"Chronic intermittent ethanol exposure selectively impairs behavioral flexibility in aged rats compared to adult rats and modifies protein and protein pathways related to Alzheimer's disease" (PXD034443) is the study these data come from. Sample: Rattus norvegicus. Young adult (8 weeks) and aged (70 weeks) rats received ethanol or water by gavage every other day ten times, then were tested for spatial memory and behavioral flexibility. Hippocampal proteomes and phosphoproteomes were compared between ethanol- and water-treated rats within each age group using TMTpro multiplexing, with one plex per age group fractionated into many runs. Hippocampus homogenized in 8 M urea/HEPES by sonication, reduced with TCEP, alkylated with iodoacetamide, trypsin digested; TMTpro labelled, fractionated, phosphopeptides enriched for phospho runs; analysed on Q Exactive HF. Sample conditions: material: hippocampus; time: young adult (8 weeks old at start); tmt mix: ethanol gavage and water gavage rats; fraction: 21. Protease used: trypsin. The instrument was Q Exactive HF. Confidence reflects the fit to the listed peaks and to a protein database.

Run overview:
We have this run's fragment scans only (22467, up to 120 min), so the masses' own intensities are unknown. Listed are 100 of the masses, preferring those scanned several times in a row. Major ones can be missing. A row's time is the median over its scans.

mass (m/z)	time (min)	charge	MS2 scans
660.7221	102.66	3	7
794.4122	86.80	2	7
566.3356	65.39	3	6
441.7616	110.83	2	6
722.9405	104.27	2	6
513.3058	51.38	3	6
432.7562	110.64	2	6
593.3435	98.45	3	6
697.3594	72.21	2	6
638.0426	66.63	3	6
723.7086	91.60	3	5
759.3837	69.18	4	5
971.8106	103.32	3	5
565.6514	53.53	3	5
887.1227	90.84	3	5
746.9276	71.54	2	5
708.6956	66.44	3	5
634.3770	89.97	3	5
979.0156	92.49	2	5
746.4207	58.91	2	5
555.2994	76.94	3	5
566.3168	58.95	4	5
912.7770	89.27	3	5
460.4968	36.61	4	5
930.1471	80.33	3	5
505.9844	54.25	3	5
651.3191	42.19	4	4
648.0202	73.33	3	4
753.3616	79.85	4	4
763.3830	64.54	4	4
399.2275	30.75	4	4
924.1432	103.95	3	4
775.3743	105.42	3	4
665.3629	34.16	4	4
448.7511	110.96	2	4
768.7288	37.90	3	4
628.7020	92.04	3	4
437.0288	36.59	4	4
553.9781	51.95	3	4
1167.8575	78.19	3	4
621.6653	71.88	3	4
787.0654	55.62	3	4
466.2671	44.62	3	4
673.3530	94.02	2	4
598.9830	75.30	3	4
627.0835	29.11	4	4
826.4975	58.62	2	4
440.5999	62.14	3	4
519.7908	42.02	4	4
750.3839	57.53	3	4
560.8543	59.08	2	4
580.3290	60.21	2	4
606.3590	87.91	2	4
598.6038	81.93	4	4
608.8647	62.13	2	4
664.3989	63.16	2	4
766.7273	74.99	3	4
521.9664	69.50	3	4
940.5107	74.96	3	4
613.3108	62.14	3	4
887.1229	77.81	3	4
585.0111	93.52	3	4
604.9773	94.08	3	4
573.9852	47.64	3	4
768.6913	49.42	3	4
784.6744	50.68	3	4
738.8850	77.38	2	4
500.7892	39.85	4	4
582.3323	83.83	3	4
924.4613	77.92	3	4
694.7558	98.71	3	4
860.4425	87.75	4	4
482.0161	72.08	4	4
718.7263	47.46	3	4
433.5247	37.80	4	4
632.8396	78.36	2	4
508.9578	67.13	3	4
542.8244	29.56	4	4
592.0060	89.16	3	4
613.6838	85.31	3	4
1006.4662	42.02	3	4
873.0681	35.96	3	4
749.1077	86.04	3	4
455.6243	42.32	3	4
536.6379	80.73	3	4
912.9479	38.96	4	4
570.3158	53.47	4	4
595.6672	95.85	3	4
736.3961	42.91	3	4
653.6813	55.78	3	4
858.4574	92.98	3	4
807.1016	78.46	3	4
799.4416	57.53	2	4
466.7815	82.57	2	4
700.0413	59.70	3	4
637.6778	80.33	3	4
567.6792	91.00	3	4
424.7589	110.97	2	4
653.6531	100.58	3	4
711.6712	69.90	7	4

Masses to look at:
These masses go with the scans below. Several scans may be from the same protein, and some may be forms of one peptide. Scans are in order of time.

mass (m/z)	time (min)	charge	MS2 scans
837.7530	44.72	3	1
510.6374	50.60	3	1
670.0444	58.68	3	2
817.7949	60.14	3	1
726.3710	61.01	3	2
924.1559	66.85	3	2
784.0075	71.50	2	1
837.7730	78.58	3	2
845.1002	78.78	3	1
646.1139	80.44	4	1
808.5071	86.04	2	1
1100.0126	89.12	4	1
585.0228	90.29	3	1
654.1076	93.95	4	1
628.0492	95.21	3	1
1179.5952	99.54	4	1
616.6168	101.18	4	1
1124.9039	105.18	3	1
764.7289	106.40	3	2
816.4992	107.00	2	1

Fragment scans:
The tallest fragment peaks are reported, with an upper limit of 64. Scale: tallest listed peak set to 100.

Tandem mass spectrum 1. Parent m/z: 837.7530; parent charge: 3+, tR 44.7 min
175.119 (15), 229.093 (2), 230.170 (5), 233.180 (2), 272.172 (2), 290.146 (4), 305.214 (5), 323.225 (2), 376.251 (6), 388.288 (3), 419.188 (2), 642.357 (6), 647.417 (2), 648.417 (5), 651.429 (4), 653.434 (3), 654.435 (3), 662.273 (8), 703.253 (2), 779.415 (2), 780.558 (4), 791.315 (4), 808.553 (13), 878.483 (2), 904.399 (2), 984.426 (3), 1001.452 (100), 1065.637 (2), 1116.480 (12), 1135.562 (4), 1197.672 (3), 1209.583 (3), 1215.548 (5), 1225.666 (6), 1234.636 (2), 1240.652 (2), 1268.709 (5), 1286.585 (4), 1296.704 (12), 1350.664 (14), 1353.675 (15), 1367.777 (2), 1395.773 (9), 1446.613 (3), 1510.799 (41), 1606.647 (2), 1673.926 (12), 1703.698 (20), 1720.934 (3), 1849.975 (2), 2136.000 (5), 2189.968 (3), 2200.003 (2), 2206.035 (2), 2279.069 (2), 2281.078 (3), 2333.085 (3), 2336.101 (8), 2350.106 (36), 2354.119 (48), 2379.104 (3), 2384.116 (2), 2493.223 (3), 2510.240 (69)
Sequence: (tmtpro)-AK(tmtpro)PC(cam)C(cam)AVDPIENEEDR (very strong, 99%)
Fragment annotation: 175.12 (y_1); 290.15 (y_2); 305.21 (cleaved tag); 376.25 (b_1); 419.19 (y_3); 662.27 (y_5); 703.25 (internal PC(cam)C(cam)AVD); 780.56 (a_2); 791.32 (y_6); 808.55 (b_2); 904.40 (y_7); 984.43 (y_8-NH3); 1001.45 (y_8); 1065.64 (b_4); 1116.48 (y_9); 1197.67 (a_5); 1215.55 (y_10); 1225.67 (b_5); 1268.71 (a_6); 1286.59 (y_11); 1296.70 (b_6); 1367.78 (a_7); 1395.77 (b_7); 1446.61 (y_12); 1510.80 (b_8); 1606.65 (y_13); 1703.70 (y_14); 1720.93 (b_10); 1849.98 (b_11); 2136.00 (y_15)

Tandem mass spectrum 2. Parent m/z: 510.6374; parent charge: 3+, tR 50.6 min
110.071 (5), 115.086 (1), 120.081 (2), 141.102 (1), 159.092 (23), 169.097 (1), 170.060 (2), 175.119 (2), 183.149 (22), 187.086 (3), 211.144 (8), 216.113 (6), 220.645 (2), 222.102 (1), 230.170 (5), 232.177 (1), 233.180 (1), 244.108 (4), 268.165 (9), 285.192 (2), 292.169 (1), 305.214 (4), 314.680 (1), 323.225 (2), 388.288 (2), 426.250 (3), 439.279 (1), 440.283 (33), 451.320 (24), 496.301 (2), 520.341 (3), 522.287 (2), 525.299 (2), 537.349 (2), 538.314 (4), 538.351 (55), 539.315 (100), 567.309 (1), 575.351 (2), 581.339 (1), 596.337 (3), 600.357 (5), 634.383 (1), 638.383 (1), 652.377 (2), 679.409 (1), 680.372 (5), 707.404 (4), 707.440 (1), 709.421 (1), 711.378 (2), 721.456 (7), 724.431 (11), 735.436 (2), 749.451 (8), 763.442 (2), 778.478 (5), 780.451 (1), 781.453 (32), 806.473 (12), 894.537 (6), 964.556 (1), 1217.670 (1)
Sequence: (tmtpro)-YAPLGWSK(tmtpro) (very strong, 99%)
Fragment annotation: 141.10 (internal AP-CO); 159.09 (immonium W); 169.10 (internal AP); 183.15 (internal PL-CO); 211.14 (internal PL); 216.11 (internal GW-CO); 244.11 (internal GW); 268.17 (internal PLG); 305.21 (cleaved tag); 440.28 (a_1); 451.32 (y_1); 496.30 (y_6++); 520.34 (y_2-H2O); 538.35 (y_2); 539.32 (b_2); 707.40 (y_3-NH3); 721.46 (a_4); 724.43 (y_3); 749.45 (b_4); 763.44 (y_4-H2O); 778.48 (a_5); 781.45 (y_4); 806.47 (b_5); 894.54 (y_5)

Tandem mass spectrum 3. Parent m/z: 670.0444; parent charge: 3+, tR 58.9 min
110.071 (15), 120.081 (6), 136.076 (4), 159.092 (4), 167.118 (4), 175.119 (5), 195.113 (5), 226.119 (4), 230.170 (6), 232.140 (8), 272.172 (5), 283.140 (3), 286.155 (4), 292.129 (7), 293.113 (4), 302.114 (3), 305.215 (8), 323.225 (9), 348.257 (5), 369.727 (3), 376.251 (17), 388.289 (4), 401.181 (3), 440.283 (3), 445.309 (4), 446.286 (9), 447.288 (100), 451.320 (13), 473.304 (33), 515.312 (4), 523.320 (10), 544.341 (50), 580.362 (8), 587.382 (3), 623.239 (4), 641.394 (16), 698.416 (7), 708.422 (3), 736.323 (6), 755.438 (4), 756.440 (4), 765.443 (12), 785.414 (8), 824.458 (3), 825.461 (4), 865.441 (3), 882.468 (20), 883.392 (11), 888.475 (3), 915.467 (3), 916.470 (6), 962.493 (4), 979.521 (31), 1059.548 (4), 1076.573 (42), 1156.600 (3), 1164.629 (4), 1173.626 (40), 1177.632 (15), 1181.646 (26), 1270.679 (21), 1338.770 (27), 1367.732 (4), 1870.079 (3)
Sequence: (tmtpro)-AAPPPPPPPPPLESSPR (very strong, 99%)
Fragment annotation: 167.12 (internal PP-CO); 175.12 (y_1); 195.11 (internal PP); 272.17 (y_2); 305.22 (cleaved tag); 348.26 (a_1); 376.25 (b_1); 447.29 (b_2); 544.34 (b_3); 641.39 (b_4); 785.41 (y_7); 865.44 (y_8-NH3); 882.47 (y_8); 962.49 (y_9-NH3); 979.52 (y_9); 1059.55 (y_10-NH3); 1076.57 (y_10); 1156.60 (y_11-NH3); 1173.63 (y_11); 1270.68 (y_12); 1367.73 (y_13)

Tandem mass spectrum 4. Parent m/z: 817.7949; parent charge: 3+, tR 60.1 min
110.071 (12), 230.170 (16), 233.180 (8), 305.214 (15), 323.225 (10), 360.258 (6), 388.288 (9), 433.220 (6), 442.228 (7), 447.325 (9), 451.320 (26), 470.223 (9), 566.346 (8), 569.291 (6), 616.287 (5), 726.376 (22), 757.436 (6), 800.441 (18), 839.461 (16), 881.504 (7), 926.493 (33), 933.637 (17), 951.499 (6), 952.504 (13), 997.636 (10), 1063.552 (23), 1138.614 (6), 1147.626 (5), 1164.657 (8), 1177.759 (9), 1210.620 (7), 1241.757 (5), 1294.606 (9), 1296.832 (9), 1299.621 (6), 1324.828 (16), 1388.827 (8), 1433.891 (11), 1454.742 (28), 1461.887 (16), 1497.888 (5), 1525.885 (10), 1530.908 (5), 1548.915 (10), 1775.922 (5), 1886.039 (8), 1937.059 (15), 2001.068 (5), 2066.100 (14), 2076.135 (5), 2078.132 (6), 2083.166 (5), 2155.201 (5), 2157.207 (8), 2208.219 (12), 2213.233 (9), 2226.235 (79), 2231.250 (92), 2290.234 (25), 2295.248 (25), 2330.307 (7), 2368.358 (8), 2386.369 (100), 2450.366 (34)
Sequence: (tmtpro)-M(ox)IK(tmtpro)PFFHSLC(cam)DK(tmtpro) (very strong, 99%)
Fragment annotation: 110.07 (immonium H); 305.21 (cleaved tag); 451.32 (y_1); 566.35 (y_2); 616.29 (internal PFFHS); 726.38 (y_3); 839.46 (y_4); 926.49 (y_5); 933.64 (b_3-CH4SO); 997.64 (b_3); 1063.55 (y_6); 1177.76 (b_5-CH4SO); 1210.62 (y_7); 1241.76 (b_5); 1324.83 (b_6-CH4SO); 1388.83 (b_6); 1454.74 (y_9); 1461.89 (b_7-CH4SO); 1497.89 (a_7); 1525.89 (b_7); 1548.92 (b_8-CH4SO); 1886.04 (b_10); 1937.06 (b_11-CH4SO); 2001.07 (b_11)

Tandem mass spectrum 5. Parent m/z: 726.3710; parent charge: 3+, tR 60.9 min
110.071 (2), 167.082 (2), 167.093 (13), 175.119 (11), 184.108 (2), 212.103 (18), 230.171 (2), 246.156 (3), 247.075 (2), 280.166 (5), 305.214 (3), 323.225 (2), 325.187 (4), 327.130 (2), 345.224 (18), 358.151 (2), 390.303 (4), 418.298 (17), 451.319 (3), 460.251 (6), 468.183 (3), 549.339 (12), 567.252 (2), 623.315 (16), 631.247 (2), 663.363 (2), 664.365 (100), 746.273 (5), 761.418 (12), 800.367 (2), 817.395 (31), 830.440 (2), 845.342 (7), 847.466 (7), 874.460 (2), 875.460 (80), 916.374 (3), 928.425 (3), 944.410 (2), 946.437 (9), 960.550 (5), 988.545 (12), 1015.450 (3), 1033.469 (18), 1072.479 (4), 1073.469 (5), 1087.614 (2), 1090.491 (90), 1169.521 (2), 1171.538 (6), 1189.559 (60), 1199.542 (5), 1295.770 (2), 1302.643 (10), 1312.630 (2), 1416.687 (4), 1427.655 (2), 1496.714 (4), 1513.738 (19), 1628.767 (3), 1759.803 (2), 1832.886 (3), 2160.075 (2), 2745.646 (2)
Sequence: (tmtpro)-IMDPNIVGSEH(cam)YDVAR (strong, 90%)
Fragment annotation: 110.07 (immonium H); 175.12 (y_1); 184.11 (internal PN-CO); 212.10 (internal PN); 246.16 (y_2); 247.08 (internal MD); 305.21 (cleaved tag); 325.19 (internal PNI); 327.13 (internal DPN); 345.22 (y_3); 358.15 (internal H(cam)Y); 390.30 (a_1); 418.30 (b_1); 460.25 (y_4); 468.18 (internal GSEH(cam)); 549.34 (b_2); 623.32 (y_5); 664.37 (b_3); 761.42 (b_4); 800.37 (y_6-NH3); 817.40 (y_6); 847.47 (a_5); 875.46 (b_5); 928.43 (y_7-H2O); 946.44 (y_7); 960.55 (a_6); 988.55 (b_6); 1015.45 (y_8-H2O); 1033.47 (y_8); 1072.48 (y_9-H2O); 1073.47 (y_9-NH3); 1087.61 (b_7); 1090.49 (y_9); 1171.54 (y_10-H2O); 1189.56 (y_10); 1302.64 (y_11); 1416.69 (y_12); 1496.71 (y_13-NH3); 1513.74 (y_13); 1628.77 (y_14); 1759.80 (y_15); 1832.89 (b_13)

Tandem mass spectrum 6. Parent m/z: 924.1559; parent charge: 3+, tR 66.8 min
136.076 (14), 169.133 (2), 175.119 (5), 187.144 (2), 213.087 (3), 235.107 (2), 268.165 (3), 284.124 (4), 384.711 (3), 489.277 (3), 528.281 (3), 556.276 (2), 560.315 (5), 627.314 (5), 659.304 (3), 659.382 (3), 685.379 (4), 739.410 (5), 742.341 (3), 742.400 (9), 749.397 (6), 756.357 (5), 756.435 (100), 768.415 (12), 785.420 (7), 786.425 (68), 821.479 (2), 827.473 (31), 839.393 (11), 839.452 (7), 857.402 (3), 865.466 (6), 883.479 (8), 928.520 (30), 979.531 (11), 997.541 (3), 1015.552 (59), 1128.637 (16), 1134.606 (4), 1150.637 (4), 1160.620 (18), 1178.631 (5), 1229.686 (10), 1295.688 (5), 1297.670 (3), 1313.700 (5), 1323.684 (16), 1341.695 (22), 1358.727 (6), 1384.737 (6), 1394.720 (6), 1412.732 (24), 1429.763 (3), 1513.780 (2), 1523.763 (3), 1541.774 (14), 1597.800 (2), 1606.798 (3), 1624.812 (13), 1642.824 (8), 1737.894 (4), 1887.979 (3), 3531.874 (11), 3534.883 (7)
Sequence: RPLGNFTPPPTYAETLSTAPVASQVR (very strong, 99%)
Fragment annotation: 136.08 (immonium Y); 175.12 (y_1); 235.11 (internal YA); 268.17 (internal PLG); 384.71 (b_7-H2O++); 489.28 (y_4); 556.28 (internal PPPTY); 560.32 (y_5); 627.31 (internal PPPTYA); 659.30 (internal PPTYAE); 659.38 (y_6); 685.38 (b_6); 739.41 (y_7-NH3); 756.44 (y_7); 768.42 (b_7-H2O); 786.43 (b_7); 827.47 (y_8); 865.47 (b_8-H2O); 883.48 (b_8); 928.52 (y_9); 997.54 (y_10-H2O); 1015.55 (y_10); 1128.64 (y_11); 1150.64 (a_11); 1160.62 (b_11-H2O); 1178.63 (b_11); 1229.69 (y_12); 1313.70 (a_12); 1323.68 (b_12-H2O); 1341.70 (b_12); 1358.73 (y_13); 1384.74 (a_13); 1394.72 (b_13-H2O); 1412.73 (b_13); 1429.76 (y_14); 1513.78 (a_14); 1523.76 (b_14-H2O); 1541.77 (b_14); 1624.81 (b_15-H2O); 1642.82 (b_15); 1737.89 (b_16-H2O); 1887.98 (y_18)

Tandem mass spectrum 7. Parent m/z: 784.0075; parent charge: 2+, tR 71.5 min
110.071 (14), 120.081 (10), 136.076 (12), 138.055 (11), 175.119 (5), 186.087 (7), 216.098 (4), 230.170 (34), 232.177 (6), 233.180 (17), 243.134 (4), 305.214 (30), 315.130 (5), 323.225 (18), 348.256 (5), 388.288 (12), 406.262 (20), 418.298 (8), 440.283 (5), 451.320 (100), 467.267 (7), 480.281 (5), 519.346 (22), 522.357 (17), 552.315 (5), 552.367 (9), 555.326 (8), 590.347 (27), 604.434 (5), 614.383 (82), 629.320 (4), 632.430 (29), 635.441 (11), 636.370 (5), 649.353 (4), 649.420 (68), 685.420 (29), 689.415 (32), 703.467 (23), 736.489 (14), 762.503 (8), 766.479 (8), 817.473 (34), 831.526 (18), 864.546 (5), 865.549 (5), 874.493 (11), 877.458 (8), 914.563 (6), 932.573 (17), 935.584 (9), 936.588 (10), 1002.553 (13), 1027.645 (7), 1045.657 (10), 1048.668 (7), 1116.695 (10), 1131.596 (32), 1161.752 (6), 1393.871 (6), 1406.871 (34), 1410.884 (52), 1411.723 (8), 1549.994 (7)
Sequence: (tmtpro)-TLLAQTLAK(tmtpro) (very strong, 99%)
Fragment annotation: 305.21 (cleaved tag); 406.26 (b_1); 451.32 (y_1); 519.35 (b_2); 522.36 (y_2); 604.43 (a_3); 632.43 (b_3); 635.44 (y_3); 703.47 (b_4); 736.49 (y_4); 831.53 (b_5); 864.55 (y_5); 865.55 (y_5 iso1); 914.56 (b_6-H2O); 932.57 (b_6); 935.58 (y_6); 936.59 (y_6 iso1); 1027.65 (b_7-H2O); 1045.66 (b_7); 1048.67 (y_7); 1116.70 (b_8); 1161.75 (y_8)

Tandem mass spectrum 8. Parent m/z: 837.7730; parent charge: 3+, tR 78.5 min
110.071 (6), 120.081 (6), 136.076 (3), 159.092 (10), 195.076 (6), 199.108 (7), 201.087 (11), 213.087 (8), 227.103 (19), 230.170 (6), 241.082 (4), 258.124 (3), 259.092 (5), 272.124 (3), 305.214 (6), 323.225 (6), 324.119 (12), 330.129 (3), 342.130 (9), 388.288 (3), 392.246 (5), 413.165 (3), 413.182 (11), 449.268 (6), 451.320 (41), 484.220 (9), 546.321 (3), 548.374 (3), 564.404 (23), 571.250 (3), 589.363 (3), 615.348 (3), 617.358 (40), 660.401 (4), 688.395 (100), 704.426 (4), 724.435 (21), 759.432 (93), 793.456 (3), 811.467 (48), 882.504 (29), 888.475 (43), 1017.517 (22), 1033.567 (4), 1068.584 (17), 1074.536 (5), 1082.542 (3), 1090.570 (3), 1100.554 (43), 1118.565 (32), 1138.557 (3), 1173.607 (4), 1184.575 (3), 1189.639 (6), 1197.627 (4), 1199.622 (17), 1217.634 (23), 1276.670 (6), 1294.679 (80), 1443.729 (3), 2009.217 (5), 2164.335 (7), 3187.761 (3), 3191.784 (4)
Sequence: (tmtpro)-SGPAAAEETVPEWASC(cam)LK(tmtpro) (very strong, 99%)
Fragment annotation: 159.09 (immonium W); 199.11 (internal PE-CO); 201.09 (internal AE); 227.10 (internal PE); 241.08 (internal EE-H2O); 258.12 (internal WA); 259.09 (internal EE); 272.12 (internal AAE); 305.21 (cleaved tag); 330.13 (internal AEE); 392.25 (b_1); 413.18 (internal PEW); 449.27 (b_2); 451.32 (y_1); 484.22 (internal PEWA); 546.32 (b_3); 564.40 (y_2); 571.25 (internal PEWAS); 589.36 (a_4); 617.36 (b_4); 660.40 (a_5); 688.40 (b_5); 724.44 (y_3); 759.43 (b_6); 793.46 (y_4-H2O); 811.47 (y_4); 882.50 (y_5); 888.48 (b_7); 1017.52 (b_8); 1068.58 (y_6); 1090.57 (a_9); 1100.55 (b_9-H2O); 1118.57 (b_9); 1189.64 (a_10); 1197.63 (y_7); 1199.62 (b_10-H2O); 1217.63 (b_10); 1276.67 (y_8-H2O); 1294.68 (y_8); 1443.73 (b_12)

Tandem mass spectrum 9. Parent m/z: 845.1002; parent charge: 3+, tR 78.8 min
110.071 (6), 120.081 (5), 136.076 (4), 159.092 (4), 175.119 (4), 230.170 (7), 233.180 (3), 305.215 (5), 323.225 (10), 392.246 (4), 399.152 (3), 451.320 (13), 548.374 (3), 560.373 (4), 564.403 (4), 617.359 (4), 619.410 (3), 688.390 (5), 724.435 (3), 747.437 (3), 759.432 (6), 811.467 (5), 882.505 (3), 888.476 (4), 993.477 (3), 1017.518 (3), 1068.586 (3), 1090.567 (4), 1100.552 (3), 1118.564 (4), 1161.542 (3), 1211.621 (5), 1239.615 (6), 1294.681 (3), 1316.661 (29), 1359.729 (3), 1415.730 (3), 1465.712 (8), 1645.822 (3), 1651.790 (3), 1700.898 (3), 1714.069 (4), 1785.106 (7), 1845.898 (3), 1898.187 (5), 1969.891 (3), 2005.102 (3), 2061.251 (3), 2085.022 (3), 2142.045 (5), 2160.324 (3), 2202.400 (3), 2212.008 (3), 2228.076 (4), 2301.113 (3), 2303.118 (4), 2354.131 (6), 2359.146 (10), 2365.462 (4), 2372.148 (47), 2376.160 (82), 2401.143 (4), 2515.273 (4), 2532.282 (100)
Relative to scan 8, this peptide measures about 21.98 Da heavier. Shared peaks include scan 8's b_8, b_9, y_1, y_2, y_3, y_4, y_5 and y_6. Shifted by that mass: scan 8's b_12 to 1465.71, y_8 to 1316.66.
Sequence: (tmtpro)-SGPAAAEETVPEWASC(cam)LK(tmtpro) + a sodium ion in place of a proton (+21.982 Da) (site open) (strong, 90%)
Fragment annotation: 159.09 (immonium W); 305.22 (cleaved tag); 392.25 (b_1); 451.32 (y_1); 564.40 (y_2); 617.36 (b_4); 688.39 (b_5); 724.44 (y_3); 759.43 (b_6); 811.47 (y_4); 882.51 (y_5); 888.48 (b_7); 1017.52 (b_8); 1068.59 (y_6); 1090.57 (a_9); 1100.55 (b_9-H2O); 1118.56 (b_9); 1316.66 (y_8); 1415.73 (y_9); 1465.71 (b_12); 1645.82 (y_11); 1651.79 (b_13); 1845.90 (y_13); 1969.89 (b_16); 2085.02 (y_16); 2142.05 (y_17)

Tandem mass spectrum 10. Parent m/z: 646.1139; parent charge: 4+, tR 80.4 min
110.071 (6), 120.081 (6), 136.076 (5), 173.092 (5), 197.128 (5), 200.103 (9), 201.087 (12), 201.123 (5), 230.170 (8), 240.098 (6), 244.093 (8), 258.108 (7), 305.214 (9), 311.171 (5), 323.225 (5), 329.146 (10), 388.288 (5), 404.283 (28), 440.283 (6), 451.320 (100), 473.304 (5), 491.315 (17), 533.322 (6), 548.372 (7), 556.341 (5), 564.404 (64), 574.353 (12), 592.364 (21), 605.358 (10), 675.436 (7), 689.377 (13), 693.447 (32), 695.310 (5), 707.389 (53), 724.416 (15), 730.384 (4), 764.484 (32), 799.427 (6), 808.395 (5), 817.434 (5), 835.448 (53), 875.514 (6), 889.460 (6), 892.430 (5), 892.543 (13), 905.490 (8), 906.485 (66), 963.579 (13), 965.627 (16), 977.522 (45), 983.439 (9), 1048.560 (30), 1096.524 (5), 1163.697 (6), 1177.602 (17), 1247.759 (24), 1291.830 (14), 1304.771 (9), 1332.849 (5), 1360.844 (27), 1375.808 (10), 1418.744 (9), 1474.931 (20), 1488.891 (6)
Sequence: (tmtpro)-VSTDQAAAEQLSLAQAELK(tmtpro) (very strong, 99%)
Fragment annotation: 173.09 (internal AE-CO); 200.10 (internal QA); 201.09 (internal AE); 201.12 (internal LS); 240.10 (internal EQ-H2O); 244.09 (internal DQ); 258.11 (internal EQ); 305.21 (cleaved tag); 329.15 (internal AEQ); 404.28 (b_1); 451.32 (y_1); 473.30 (b_2-H2O); 491.32 (b_2); 564.40 (y_2); 574.35 (b_3-H2O); 592.36 (b_3); 675.44 (y_3-H2O); 689.38 (b_4-H2O); 693.45 (y_3); 707.39 (b_4); 764.48 (y_4); 817.43 (b_5-H2O); 835.45 (b_5); 875.51 (y_5-NH3); 889.46 (b_6-NH3); 892.54 (y_5); 906.49 (b_6); 963.58 (y_6); 977.52 (b_7); 1048.56 (b_8); 1163.70 (y_8); 1177.60 (b_9); 1418.74 (b_11)

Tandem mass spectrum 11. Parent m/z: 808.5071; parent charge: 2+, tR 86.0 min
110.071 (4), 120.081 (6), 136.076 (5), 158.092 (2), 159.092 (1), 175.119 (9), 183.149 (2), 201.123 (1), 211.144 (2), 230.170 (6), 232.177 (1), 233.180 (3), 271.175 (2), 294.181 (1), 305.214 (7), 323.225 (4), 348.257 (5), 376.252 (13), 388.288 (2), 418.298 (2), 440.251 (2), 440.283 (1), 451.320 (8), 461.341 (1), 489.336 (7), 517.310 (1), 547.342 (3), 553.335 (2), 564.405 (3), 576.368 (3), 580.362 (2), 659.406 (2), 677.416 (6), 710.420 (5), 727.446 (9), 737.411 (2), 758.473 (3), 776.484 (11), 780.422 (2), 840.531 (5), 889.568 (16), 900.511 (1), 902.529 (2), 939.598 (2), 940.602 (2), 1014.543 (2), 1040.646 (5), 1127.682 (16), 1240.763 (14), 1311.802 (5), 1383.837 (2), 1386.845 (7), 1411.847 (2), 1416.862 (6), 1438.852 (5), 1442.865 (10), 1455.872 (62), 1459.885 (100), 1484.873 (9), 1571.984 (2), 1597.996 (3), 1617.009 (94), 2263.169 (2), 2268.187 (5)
Sequence: (tmtpro)-AISTVLPLTQLR (very strong, 99%)
Fragment annotation: 158.09 (y_1-NH3); 175.12 (y_1); 271.18 (y_2-NH3); 305.21 (cleaved tag); 348.26 (a_1); 376.25 (b_1); 440.25 (internal PLTQ); 461.34 (a_2); 489.34 (b_2); 517.31 (y_4); 553.34 (internal PLTQL); 576.37 (b_3); 659.41 (b_4-H2O); 677.42 (b_4); 710.42 (y_6-NH3); 727.45 (y_6); 758.47 (b_5-H2O); 776.48 (b_5); 840.53 (y_7); 889.57 (b_6); 939.60 (y_8); 1040.65 (y_9); 1127.68 (y_10); 1240.76 (y_11)

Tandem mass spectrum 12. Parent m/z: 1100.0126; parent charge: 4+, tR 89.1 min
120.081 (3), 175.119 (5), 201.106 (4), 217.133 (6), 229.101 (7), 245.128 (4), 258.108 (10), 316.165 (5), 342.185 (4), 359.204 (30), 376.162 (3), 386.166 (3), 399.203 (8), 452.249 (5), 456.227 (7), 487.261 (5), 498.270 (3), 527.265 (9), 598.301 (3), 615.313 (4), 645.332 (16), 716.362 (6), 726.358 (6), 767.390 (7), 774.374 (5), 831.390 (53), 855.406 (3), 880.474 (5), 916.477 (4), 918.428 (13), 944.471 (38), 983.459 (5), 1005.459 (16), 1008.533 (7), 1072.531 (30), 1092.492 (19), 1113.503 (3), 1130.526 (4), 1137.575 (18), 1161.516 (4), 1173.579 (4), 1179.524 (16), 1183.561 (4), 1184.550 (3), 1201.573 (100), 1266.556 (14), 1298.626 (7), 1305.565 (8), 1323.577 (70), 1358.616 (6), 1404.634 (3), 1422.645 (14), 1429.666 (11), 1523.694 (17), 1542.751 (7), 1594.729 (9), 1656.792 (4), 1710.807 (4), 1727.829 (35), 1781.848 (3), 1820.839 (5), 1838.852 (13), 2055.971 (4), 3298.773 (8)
Sequence: (tmtpro)-M(ox)YTDIQEPMLNAAQEQFGGNPFATVGSSSSSGEGTQPSR (very strong, 98%)
Fragment annotation: 120.08 (immonium F); 175.12 (y_1); 201.11 (internal PM-CO); 217.13 (internal PF-CO); 229.10 (internal PM); 245.13 (internal PF); 258.11 (internal QE); 316.17 (internal PFA); 342.19 (internal PML); 359.20 (y_3); 376.16 (internal FGGN); 386.17 (internal QEQ); 452.25 (b_1); 456.23 (internal PMLN); 487.26 (y_4); 527.27 (internal PMLNA); 598.30 (internal PMLNAA); 615.31 (b_2); 645.33 (y_6); 716.36 (b_3); 767.39 (b_4-CH4SO); 774.37 (y_7); 831.39 (b_4); 880.47 (b_5-CH4SO); 916.48 (a_5); 918.43 (y_9); 944.47 (b_5); 1005.46 (y_10); 1008.53 (b_6-CH4SO); 1072.53 (b_6); 1092.49 (y_11); 1137.58 (b_7-CH4SO); 1161.52 (y_12-H2O); 1173.58 (a_7); 1179.52 (y_12); 1183.56 (b_7-H2O); 1184.55 (b_7-NH3); 1201.57 (b_7); 1266.56 (y_13); 1298.63 (b_8); 1305.57 (y_14-H2O); 1323.58 (y_14); 1404.63 (y_15-H2O); 1422.65 (y_15); 1429.67 (b_9); 1523.69 (y_16); 1542.75 (b_10); 1594.73 (y_17); 1656.79 (b_11); 1710.81 (b_12-NH3); 1727.83 (b_12); 1781.85 (b_13-NH3); 1820.84 (y_19-H2O); 1838.85 (y_19); 2055.97 (b_15)

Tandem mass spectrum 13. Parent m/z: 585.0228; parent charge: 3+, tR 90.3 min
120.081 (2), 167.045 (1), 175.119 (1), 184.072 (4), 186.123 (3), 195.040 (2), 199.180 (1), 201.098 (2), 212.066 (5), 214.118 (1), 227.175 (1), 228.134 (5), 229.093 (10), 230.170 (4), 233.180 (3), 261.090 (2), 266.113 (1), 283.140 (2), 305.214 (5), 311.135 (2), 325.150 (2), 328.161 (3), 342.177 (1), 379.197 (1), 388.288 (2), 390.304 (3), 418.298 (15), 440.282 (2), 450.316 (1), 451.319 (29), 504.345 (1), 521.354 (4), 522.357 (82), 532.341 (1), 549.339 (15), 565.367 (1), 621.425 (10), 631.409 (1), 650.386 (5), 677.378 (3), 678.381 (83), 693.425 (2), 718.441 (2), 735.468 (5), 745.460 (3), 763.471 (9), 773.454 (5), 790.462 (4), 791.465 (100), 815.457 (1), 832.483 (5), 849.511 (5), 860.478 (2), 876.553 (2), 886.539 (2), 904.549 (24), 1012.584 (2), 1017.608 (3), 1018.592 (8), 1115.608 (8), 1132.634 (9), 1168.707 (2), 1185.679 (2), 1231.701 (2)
Sequence: (tmtpro)-IMELINNVAK(tmtpro) (very strong, 99%)
Fragment annotation: 186.12 (internal NV-CO); 199.18 (internal LI-CO); 201.10 (internal NN-CO); 214.12 (internal NV); 227.18 (internal LI); 228.13 (internal IN); 229.09 (internal NN); 261.09 (internal ME); 305.21 (cleaved tag); 328.16 (internal NNV); 342.18 (internal INN); 390.30 (a_1); 418.30 (b_1); 451.32 (y_1); 504.35 (y_2-H2O); 522.36 (y_2); 549.34 (b_2); 621.43 (y_3); 650.39 (a_3); 678.38 (b_3); 718.44 (y_4-NH3); 735.47 (y_4); 763.47 (a_4); 773.45 (b_4-H2O); 791.47 (b_4); 832.48 (y_5-NH3); 849.51 (y_5); 876.55 (a_5); 886.54 (b_5-H2O); 904.55 (b_5); 1018.59 (b_6); 1115.61 (b_7-NH3); 1132.63 (b_7); 1231.70 (b_8)

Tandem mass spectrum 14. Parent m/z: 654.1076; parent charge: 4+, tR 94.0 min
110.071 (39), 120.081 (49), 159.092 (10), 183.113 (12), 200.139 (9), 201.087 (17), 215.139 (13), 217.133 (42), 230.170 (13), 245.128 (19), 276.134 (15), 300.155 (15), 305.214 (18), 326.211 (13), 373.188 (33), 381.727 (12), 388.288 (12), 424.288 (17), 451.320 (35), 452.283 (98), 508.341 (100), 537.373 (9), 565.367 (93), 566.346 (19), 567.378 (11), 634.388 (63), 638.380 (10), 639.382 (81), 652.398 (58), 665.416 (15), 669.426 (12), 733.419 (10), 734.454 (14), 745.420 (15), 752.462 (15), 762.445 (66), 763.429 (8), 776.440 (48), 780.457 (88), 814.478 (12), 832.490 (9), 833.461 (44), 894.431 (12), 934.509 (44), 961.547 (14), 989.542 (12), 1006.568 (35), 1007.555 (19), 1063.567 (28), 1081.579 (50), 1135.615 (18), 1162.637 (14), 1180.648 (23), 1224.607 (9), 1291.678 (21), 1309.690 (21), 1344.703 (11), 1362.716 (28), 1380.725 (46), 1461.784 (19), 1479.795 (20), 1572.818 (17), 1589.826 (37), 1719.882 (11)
Sequence: no confident match

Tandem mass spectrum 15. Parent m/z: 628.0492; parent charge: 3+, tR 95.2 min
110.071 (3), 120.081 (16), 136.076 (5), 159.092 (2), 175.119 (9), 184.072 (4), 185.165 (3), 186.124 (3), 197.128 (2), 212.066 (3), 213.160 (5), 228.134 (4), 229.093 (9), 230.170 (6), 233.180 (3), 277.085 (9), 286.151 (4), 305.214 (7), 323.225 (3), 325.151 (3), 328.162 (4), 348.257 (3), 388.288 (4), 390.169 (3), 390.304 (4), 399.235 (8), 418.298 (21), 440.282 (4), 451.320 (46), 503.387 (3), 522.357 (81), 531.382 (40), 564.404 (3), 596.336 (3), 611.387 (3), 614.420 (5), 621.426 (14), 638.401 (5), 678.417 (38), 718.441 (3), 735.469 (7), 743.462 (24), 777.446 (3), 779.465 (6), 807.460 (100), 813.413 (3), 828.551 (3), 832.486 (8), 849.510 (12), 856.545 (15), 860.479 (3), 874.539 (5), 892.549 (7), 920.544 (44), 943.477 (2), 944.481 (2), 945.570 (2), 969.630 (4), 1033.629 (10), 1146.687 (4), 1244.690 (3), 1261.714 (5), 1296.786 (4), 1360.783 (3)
Relative to scan 13, this peptide measures about 129.08 Da heavier. Recurring here: that scan's b_1, y_1, y_2, y_3, y_4 and y_5. Shifted by that mass: that scan's b_2 to 678.42 (b_3 here), b_3 to 807.46 (b_4 here), b_4 to 920.54 (b_5 here), b_5 to 1033.63 (b_6 here), b_7 to 1261.71 (b_8 here).
Sequence: (tmtpro)-LIM(ox)ELINNVAK(tmtpro) (very strong, 99%)
Fragment annotation: 228.13 (internal IN); 229.09 (internal NN); 277.09 (internal M(ox)E); 305.21 (cleaved tag); 328.16 (internal NNV); 390.17 (internal IM(ox)E); 390.30 (a_1); 418.30 (b_1); 451.32 (y_1); 503.39 (a_2); 522.36 (y_2); 531.38 (b_2); 614.42 (b_3-CH4SO); 621.43 (y_3); 678.42 (b_3); 718.44 (y_4-NH3); 735.47 (y_4); 743.46 (b_4-CH4SO); 779.47 (a_4); 807.46 (b_4); 832.49 (y_5-NH3); 849.51 (y_5); 856.55 (b_5-CH4SO); 892.55 (a_5); 920.54 (b_5); 945.57 (y_6-NH3); 969.63 (b_6-CH4SO); 1033.63 (b_6); 1244.69 (b_8-NH3); 1261.71 (b_8); 1296.79 (b_9-CH4SO); 1360.78 (b_9)

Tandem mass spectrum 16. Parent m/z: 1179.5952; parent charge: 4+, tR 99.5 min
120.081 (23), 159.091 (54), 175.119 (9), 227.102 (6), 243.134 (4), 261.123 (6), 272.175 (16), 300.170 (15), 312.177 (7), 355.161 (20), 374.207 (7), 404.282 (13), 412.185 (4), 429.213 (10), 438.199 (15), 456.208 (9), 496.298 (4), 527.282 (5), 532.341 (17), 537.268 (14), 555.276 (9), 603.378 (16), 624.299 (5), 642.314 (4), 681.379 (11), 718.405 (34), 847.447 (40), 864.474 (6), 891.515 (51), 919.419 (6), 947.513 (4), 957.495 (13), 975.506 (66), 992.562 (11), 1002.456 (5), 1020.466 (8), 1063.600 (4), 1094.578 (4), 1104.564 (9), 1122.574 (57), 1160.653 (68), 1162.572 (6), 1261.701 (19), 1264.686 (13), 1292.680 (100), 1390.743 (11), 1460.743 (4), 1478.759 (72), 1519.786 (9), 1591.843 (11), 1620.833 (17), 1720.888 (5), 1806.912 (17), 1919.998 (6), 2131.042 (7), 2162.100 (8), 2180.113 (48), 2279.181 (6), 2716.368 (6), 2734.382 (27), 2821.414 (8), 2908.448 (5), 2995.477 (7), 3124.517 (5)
Sequence: (tmtpro)-VQADEQFGIWLESSSPEQTVPYLWTEETPATPIGQAIHR (very strong, 99%)
Fragment annotation: 120.08 (immonium F); 159.09 (immonium W); 175.12 (y_1); 227.10 (internal PE); 243.13 (internal LE); 261.12 (internal PY); 272.18 (internal IW-CO); 300.17 (internal IW); 312.18 (y_2); 355.16 (internal PEQ); 374.21 (internal PYL); 404.28 (b_1); 429.21 (internal WLE); 456.21 (internal PEQT); 496.30 (y_4); 532.34 (b_2); 555.28 (internal PEQTV); 603.38 (b_3); 681.38 (y_6); 718.41 (b_4); 847.45 (b_5); 891.52 (y_8); 947.51 (a_6); 957.50 (b_6-H2O); 975.51 (b_6); 992.56 (y_9); 1063.60 (y_10); 1094.58 (a_7); 1104.56 (b_7-H2O); 1122.57 (b_7); 1160.65 (y_11); 1162.57 (b_8-NH3); 1261.70 (y_12); 1264.69 (a_9); 1292.68 (b_9); 1390.74 (y_13); 1460.74 (b_10-H2O); 1478.76 (b_10); 1519.79 (y_14); 1591.84 (b_11); 1620.83 (y_15); 1720.89 (b_12); 1806.91 (y_16); 1920.00 (y_17); 2162.10 (y_19-H2O); 2180.11 (y_19); 2279.18 (y_20); 2716.37 (y_24-H2O); 2734.38 (y_24); 2821.41 (y_25); 2908.45 (y_26); 2995.48 (y_27); 3124.52 (y_28)

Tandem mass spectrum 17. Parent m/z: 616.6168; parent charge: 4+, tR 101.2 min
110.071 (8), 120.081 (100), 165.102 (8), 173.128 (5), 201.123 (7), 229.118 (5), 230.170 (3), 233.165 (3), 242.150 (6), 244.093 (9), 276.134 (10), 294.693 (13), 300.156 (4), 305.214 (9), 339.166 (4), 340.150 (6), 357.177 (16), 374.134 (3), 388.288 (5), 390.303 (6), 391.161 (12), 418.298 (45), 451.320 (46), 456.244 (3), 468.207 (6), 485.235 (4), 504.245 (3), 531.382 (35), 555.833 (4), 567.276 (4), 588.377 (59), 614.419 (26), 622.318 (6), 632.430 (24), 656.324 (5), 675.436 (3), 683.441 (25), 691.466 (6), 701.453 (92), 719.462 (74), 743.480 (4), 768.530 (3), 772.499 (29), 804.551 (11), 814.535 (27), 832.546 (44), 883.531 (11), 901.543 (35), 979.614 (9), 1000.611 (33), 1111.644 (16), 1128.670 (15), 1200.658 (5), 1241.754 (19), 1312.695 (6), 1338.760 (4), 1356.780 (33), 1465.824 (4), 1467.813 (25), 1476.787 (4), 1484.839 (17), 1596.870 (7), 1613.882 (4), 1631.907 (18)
Sequence: (tmtpro)-LLTSLFQDLQVEALHK(tmtpro) (very strong, 99%)
Fragment annotation: 110.07 (immonium H); 120.08 (immonium F); 173.13 (internal SL-CO); 201.12 (internal SL); 229.12 (internal DL); 242.15 (internal LQ); 244.09 (internal QD); 276.13 (internal FQ); 294.69 (y_2++); 300.16 (internal VEA); 305.21 (cleaved tag); 357.18 (internal QDL); 390.30 (a_1); 391.16 (internal FQD); 418.30 (b_1); 451.32 (y_1); 456.24 (internal DLQV); 485.24 (internal QDLQ); 504.25 (internal LFQD); 531.38 (b_2); 555.83 (y_7-H2O++); 588.38 (y_2); 614.42 (b_3-H2O); 632.43 (b_3); 691.47 (a_4); 719.46 (b_4); 772.50 (y_4); 804.55 (a_5); 814.54 (b_5-H2O); 832.55 (b_5); 883.53 (y_5-H2O); 901.54 (y_5); 979.61 (b_6); 1000.61 (y_6); 1111.64 (y_7-NH3); 1128.67 (y_7); 1241.75 (y_8); 1338.76 (y_9-H2O); 1356.78 (y_9); 1467.81 (y_10-NH3); 1484.84 (y_10); 1613.88 (y_11-H2O); 1631.91 (y_11)

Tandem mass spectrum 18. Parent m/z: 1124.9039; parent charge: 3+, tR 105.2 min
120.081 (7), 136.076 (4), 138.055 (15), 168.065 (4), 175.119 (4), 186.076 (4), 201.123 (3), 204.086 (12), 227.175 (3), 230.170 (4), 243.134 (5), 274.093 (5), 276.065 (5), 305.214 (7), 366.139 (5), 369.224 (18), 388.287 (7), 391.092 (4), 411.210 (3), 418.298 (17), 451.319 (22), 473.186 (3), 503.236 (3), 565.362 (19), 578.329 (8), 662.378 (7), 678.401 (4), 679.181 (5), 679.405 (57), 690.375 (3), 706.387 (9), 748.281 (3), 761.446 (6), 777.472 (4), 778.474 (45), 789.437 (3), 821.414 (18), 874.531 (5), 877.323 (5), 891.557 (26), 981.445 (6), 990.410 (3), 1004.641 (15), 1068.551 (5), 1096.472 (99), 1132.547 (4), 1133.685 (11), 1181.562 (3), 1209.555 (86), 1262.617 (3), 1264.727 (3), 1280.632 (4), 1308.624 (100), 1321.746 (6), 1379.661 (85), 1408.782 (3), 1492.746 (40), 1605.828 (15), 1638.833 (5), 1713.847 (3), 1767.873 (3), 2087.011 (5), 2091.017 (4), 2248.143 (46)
Sequence: (tmtpro)-IC(cam)QDC(cam)DLVALLEDDSGMELLVNNK(tmtpro) (very strong, 99%)
Fragment annotation: 227.18 (internal LL); 243.13 (internal LE); 276.07 (internal DC(cam)); 305.21 (cleaved tag); 391.09 (internal DC(cam)D); 418.30 (b_1); 451.32 (y_1); 473.19 (internal LEDD); 565.36 (y_2); 578.33 (b_2); 662.38 (y_3-NH3); 679.41 (y_3); 706.39 (b_3); 761.45 (y_4-NH3); 778.47 (y_4); 821.41 (b_4); 874.53 (y_5-NH3); 891.56 (y_5); 981.45 (b_5); 1004.64 (y_6); 1096.47 (b_6); 1133.69 (y_7); 1181.56 (a_7); 1209.56 (b_7); 1264.73 (y_8); 1280.63 (a_8); 1308.62 (b_8); 1321.75 (y_9); 1379.66 (b_9); 1408.78 (y_10); 1492.75 (b_10); 1605.83 (b_11); 1638.83 (y_12); 1767.87 (y_13)

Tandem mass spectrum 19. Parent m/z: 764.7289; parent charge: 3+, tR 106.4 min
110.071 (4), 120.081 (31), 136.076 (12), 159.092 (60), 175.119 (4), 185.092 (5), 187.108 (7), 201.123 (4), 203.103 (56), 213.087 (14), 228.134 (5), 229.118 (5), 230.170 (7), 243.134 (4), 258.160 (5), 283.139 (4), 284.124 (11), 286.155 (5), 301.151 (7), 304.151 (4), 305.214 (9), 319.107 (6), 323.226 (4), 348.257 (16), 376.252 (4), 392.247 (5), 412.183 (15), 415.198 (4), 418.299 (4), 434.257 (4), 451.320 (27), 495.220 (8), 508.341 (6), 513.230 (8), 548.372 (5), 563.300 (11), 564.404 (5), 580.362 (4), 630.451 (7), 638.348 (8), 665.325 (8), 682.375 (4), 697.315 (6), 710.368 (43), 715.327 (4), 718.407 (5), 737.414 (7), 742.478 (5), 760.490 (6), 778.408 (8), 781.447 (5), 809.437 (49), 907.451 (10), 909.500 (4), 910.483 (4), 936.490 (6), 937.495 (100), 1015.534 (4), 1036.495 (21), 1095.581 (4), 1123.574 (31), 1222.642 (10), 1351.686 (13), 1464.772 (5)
Sequence: (tmtpro)-EEFVQWVELLPDAQTPS (very strong, 99%)
Fragment annotation: 120.08 (immonium F); 159.09 (immonium W); 185.09 (y_2-H2O); 201.12 (internal VE-CO); 203.10 (y_2); 213.09 (internal PD); 228.13 (internal VQ); 229.12 (internal VE); 243.13 (internal EL); 258.16 (internal WV-CO); 283.14 (internal AQT-H2O); 284.12 (internal PDA); 286.16 (internal WV); 301.15 (internal AQT); 304.15 (y_3); 305.21 (cleaved tag); 412.18 (internal PDAQ); 415.20 (internal WVE); 434.26 (b_1); 513.23 (internal PDAQT); 563.30 (b_2); 682.38 (a_3); 697.32 (y_7-H2O); 710.37 (b_3); 715.33 (y_7); 781.45 (a_4); 809.44 (b_4); 909.50 (a_5); 937.50 (b_5); 1095.58 (a_6); 1123.57 (b_6); 1222.64 (b_7); 1351.69 (b_8); 1464.77 (b_9)

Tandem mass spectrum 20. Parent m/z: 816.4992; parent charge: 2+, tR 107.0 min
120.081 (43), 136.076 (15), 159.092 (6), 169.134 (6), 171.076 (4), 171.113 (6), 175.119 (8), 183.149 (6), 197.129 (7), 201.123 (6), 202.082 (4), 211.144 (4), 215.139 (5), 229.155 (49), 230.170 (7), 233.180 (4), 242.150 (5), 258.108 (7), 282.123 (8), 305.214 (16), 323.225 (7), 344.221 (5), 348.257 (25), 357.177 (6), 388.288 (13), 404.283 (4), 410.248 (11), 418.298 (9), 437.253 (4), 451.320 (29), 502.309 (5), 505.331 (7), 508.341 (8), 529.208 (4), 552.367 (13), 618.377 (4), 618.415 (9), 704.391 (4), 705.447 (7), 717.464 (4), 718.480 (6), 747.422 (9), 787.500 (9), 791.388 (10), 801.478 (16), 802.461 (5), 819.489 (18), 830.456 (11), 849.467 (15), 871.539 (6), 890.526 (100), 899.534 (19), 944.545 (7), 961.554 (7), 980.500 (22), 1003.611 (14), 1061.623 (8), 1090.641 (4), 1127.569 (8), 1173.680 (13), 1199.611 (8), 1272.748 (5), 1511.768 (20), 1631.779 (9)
Sequence: (tmtpro)-LSLSNAISTVLPL (very strong, 99%)
Fragment annotation: 211.14 (y_2-H2O); 229.16 (y_2); 305.21 (cleaved tag); 418.30 (b_1); 505.33 (b_2); 618.42 (b_3); 705.45 (b_4); 801.48 (b_5-H2O); 802.46 (b_5-NH3); 819.49 (b_5); 890.53 (b_6); 1003.61 (b_7); 1090.64 (b_8); 1173.68 (b_9-H2O); 1272.75 (b_10-H2O)

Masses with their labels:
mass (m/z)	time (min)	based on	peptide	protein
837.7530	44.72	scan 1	(tmtpro)-AK(tmtpro)PC(cam)C(cam)AVDPIENEEDR	Ubr4
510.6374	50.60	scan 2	(tmtpro)-YAPLGWSK(tmtpro)	Dync1h1
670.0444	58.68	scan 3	(tmtpro)-AAPPPPPPPPPLESSPR	Ubr4
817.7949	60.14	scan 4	(tmtpro)-M(ox)IK(tmtpro)PFFHSLC(cam)DK(tmtpro)	Txn
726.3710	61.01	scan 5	(tmtpro)-IMDPNIVGSEH(cam)YDVAR	Atp5f1b
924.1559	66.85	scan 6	RPLGNFTPPPTYAETLSTAPVASQVR	Synpo
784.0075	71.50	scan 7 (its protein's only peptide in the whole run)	(tmtpro)-TLLAQTLAK(tmtpro)	Clpx (rests on one peptide)
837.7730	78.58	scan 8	(tmtpro)-SGPAAAEETVPEWASC(cam)LK(tmtpro)	Synpo
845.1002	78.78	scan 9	(tmtpro)-SGPAAAEETVPEWASC(cam)LK(tmtpro) and a sodium ion in place of a proton (+21.982 Da), position not fixed by the fragments	Synpo
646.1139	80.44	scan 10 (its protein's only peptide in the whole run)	(tmtpro)-VSTDQAAAEQLSLAQAELK(tmtpro)	Fkbp15 (rests on one peptide)
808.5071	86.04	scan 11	(tmtpro)-AISTVLPLTQLR	Dync1h1
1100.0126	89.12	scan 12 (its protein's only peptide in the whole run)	(tmtpro)-M(ox)YTDIQEPMLNAAQEQFGGNPFATVGSSSSSGEGTQPSR	Ubqln2 (rests on one peptide)
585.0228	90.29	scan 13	(tmtpro)-IMELINNVAK(tmtpro)	Atp5f1b
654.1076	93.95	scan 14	unknown	-
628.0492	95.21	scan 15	(tmtpro)-LIM(ox)ELINNVAK(tmtpro)	Atp5f1b
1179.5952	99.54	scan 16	(tmtpro)-VQADEQFGIWLESSSPEQTVPYLWTEETPATPIGQAIHR	Dync1h1
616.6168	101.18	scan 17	(tmtpro)-LLTSLFQDLQVEALHK(tmtpro)	Ubr4
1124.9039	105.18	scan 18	(tmtpro)-IC(cam)QDC(cam)DLVALLEDDSGMELLVNNK(tmtpro)	Ubr4
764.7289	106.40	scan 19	(tmtpro)-EEFVQWVELLPDAQTPS	Dync1h1
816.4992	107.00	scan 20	(tmtpro)-LSLSNAISTVLPL	Dync1h1

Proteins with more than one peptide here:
- Scans 1, 3, 17 and 18: 4 peptides of E3 ubiquitin-protein ligase UBR4 (Ubr4, Q2TL32). These scans cover residues 483-498, 606-622, 3728-3743 and 4401-4424 of its 5194 residues.
- Scans 2, 11, 16, 19 and 20: 5 peptides of Cytoplasmic dynein 1 heavy chain 1 (Dync1h1, P38650). These scans cover residues 3949-3987, 4194-4201, 4301-4317 and 4573-4589 of its 4644 residues.
- Scans 5, 13 and 15: 3 peptides of ATP synthase F(1) complex catalytic subunit beta, mitochondrial (Atp5f1b, P10719). These scans cover residues 215-225 and 407-422 of its 529 residues.
- Scans 6, 8 and 9: 2 peptides of Synaptopodin (Synpo, Q9Z327). These scans cover residues 543-568 and 673-690 of its 931 residues.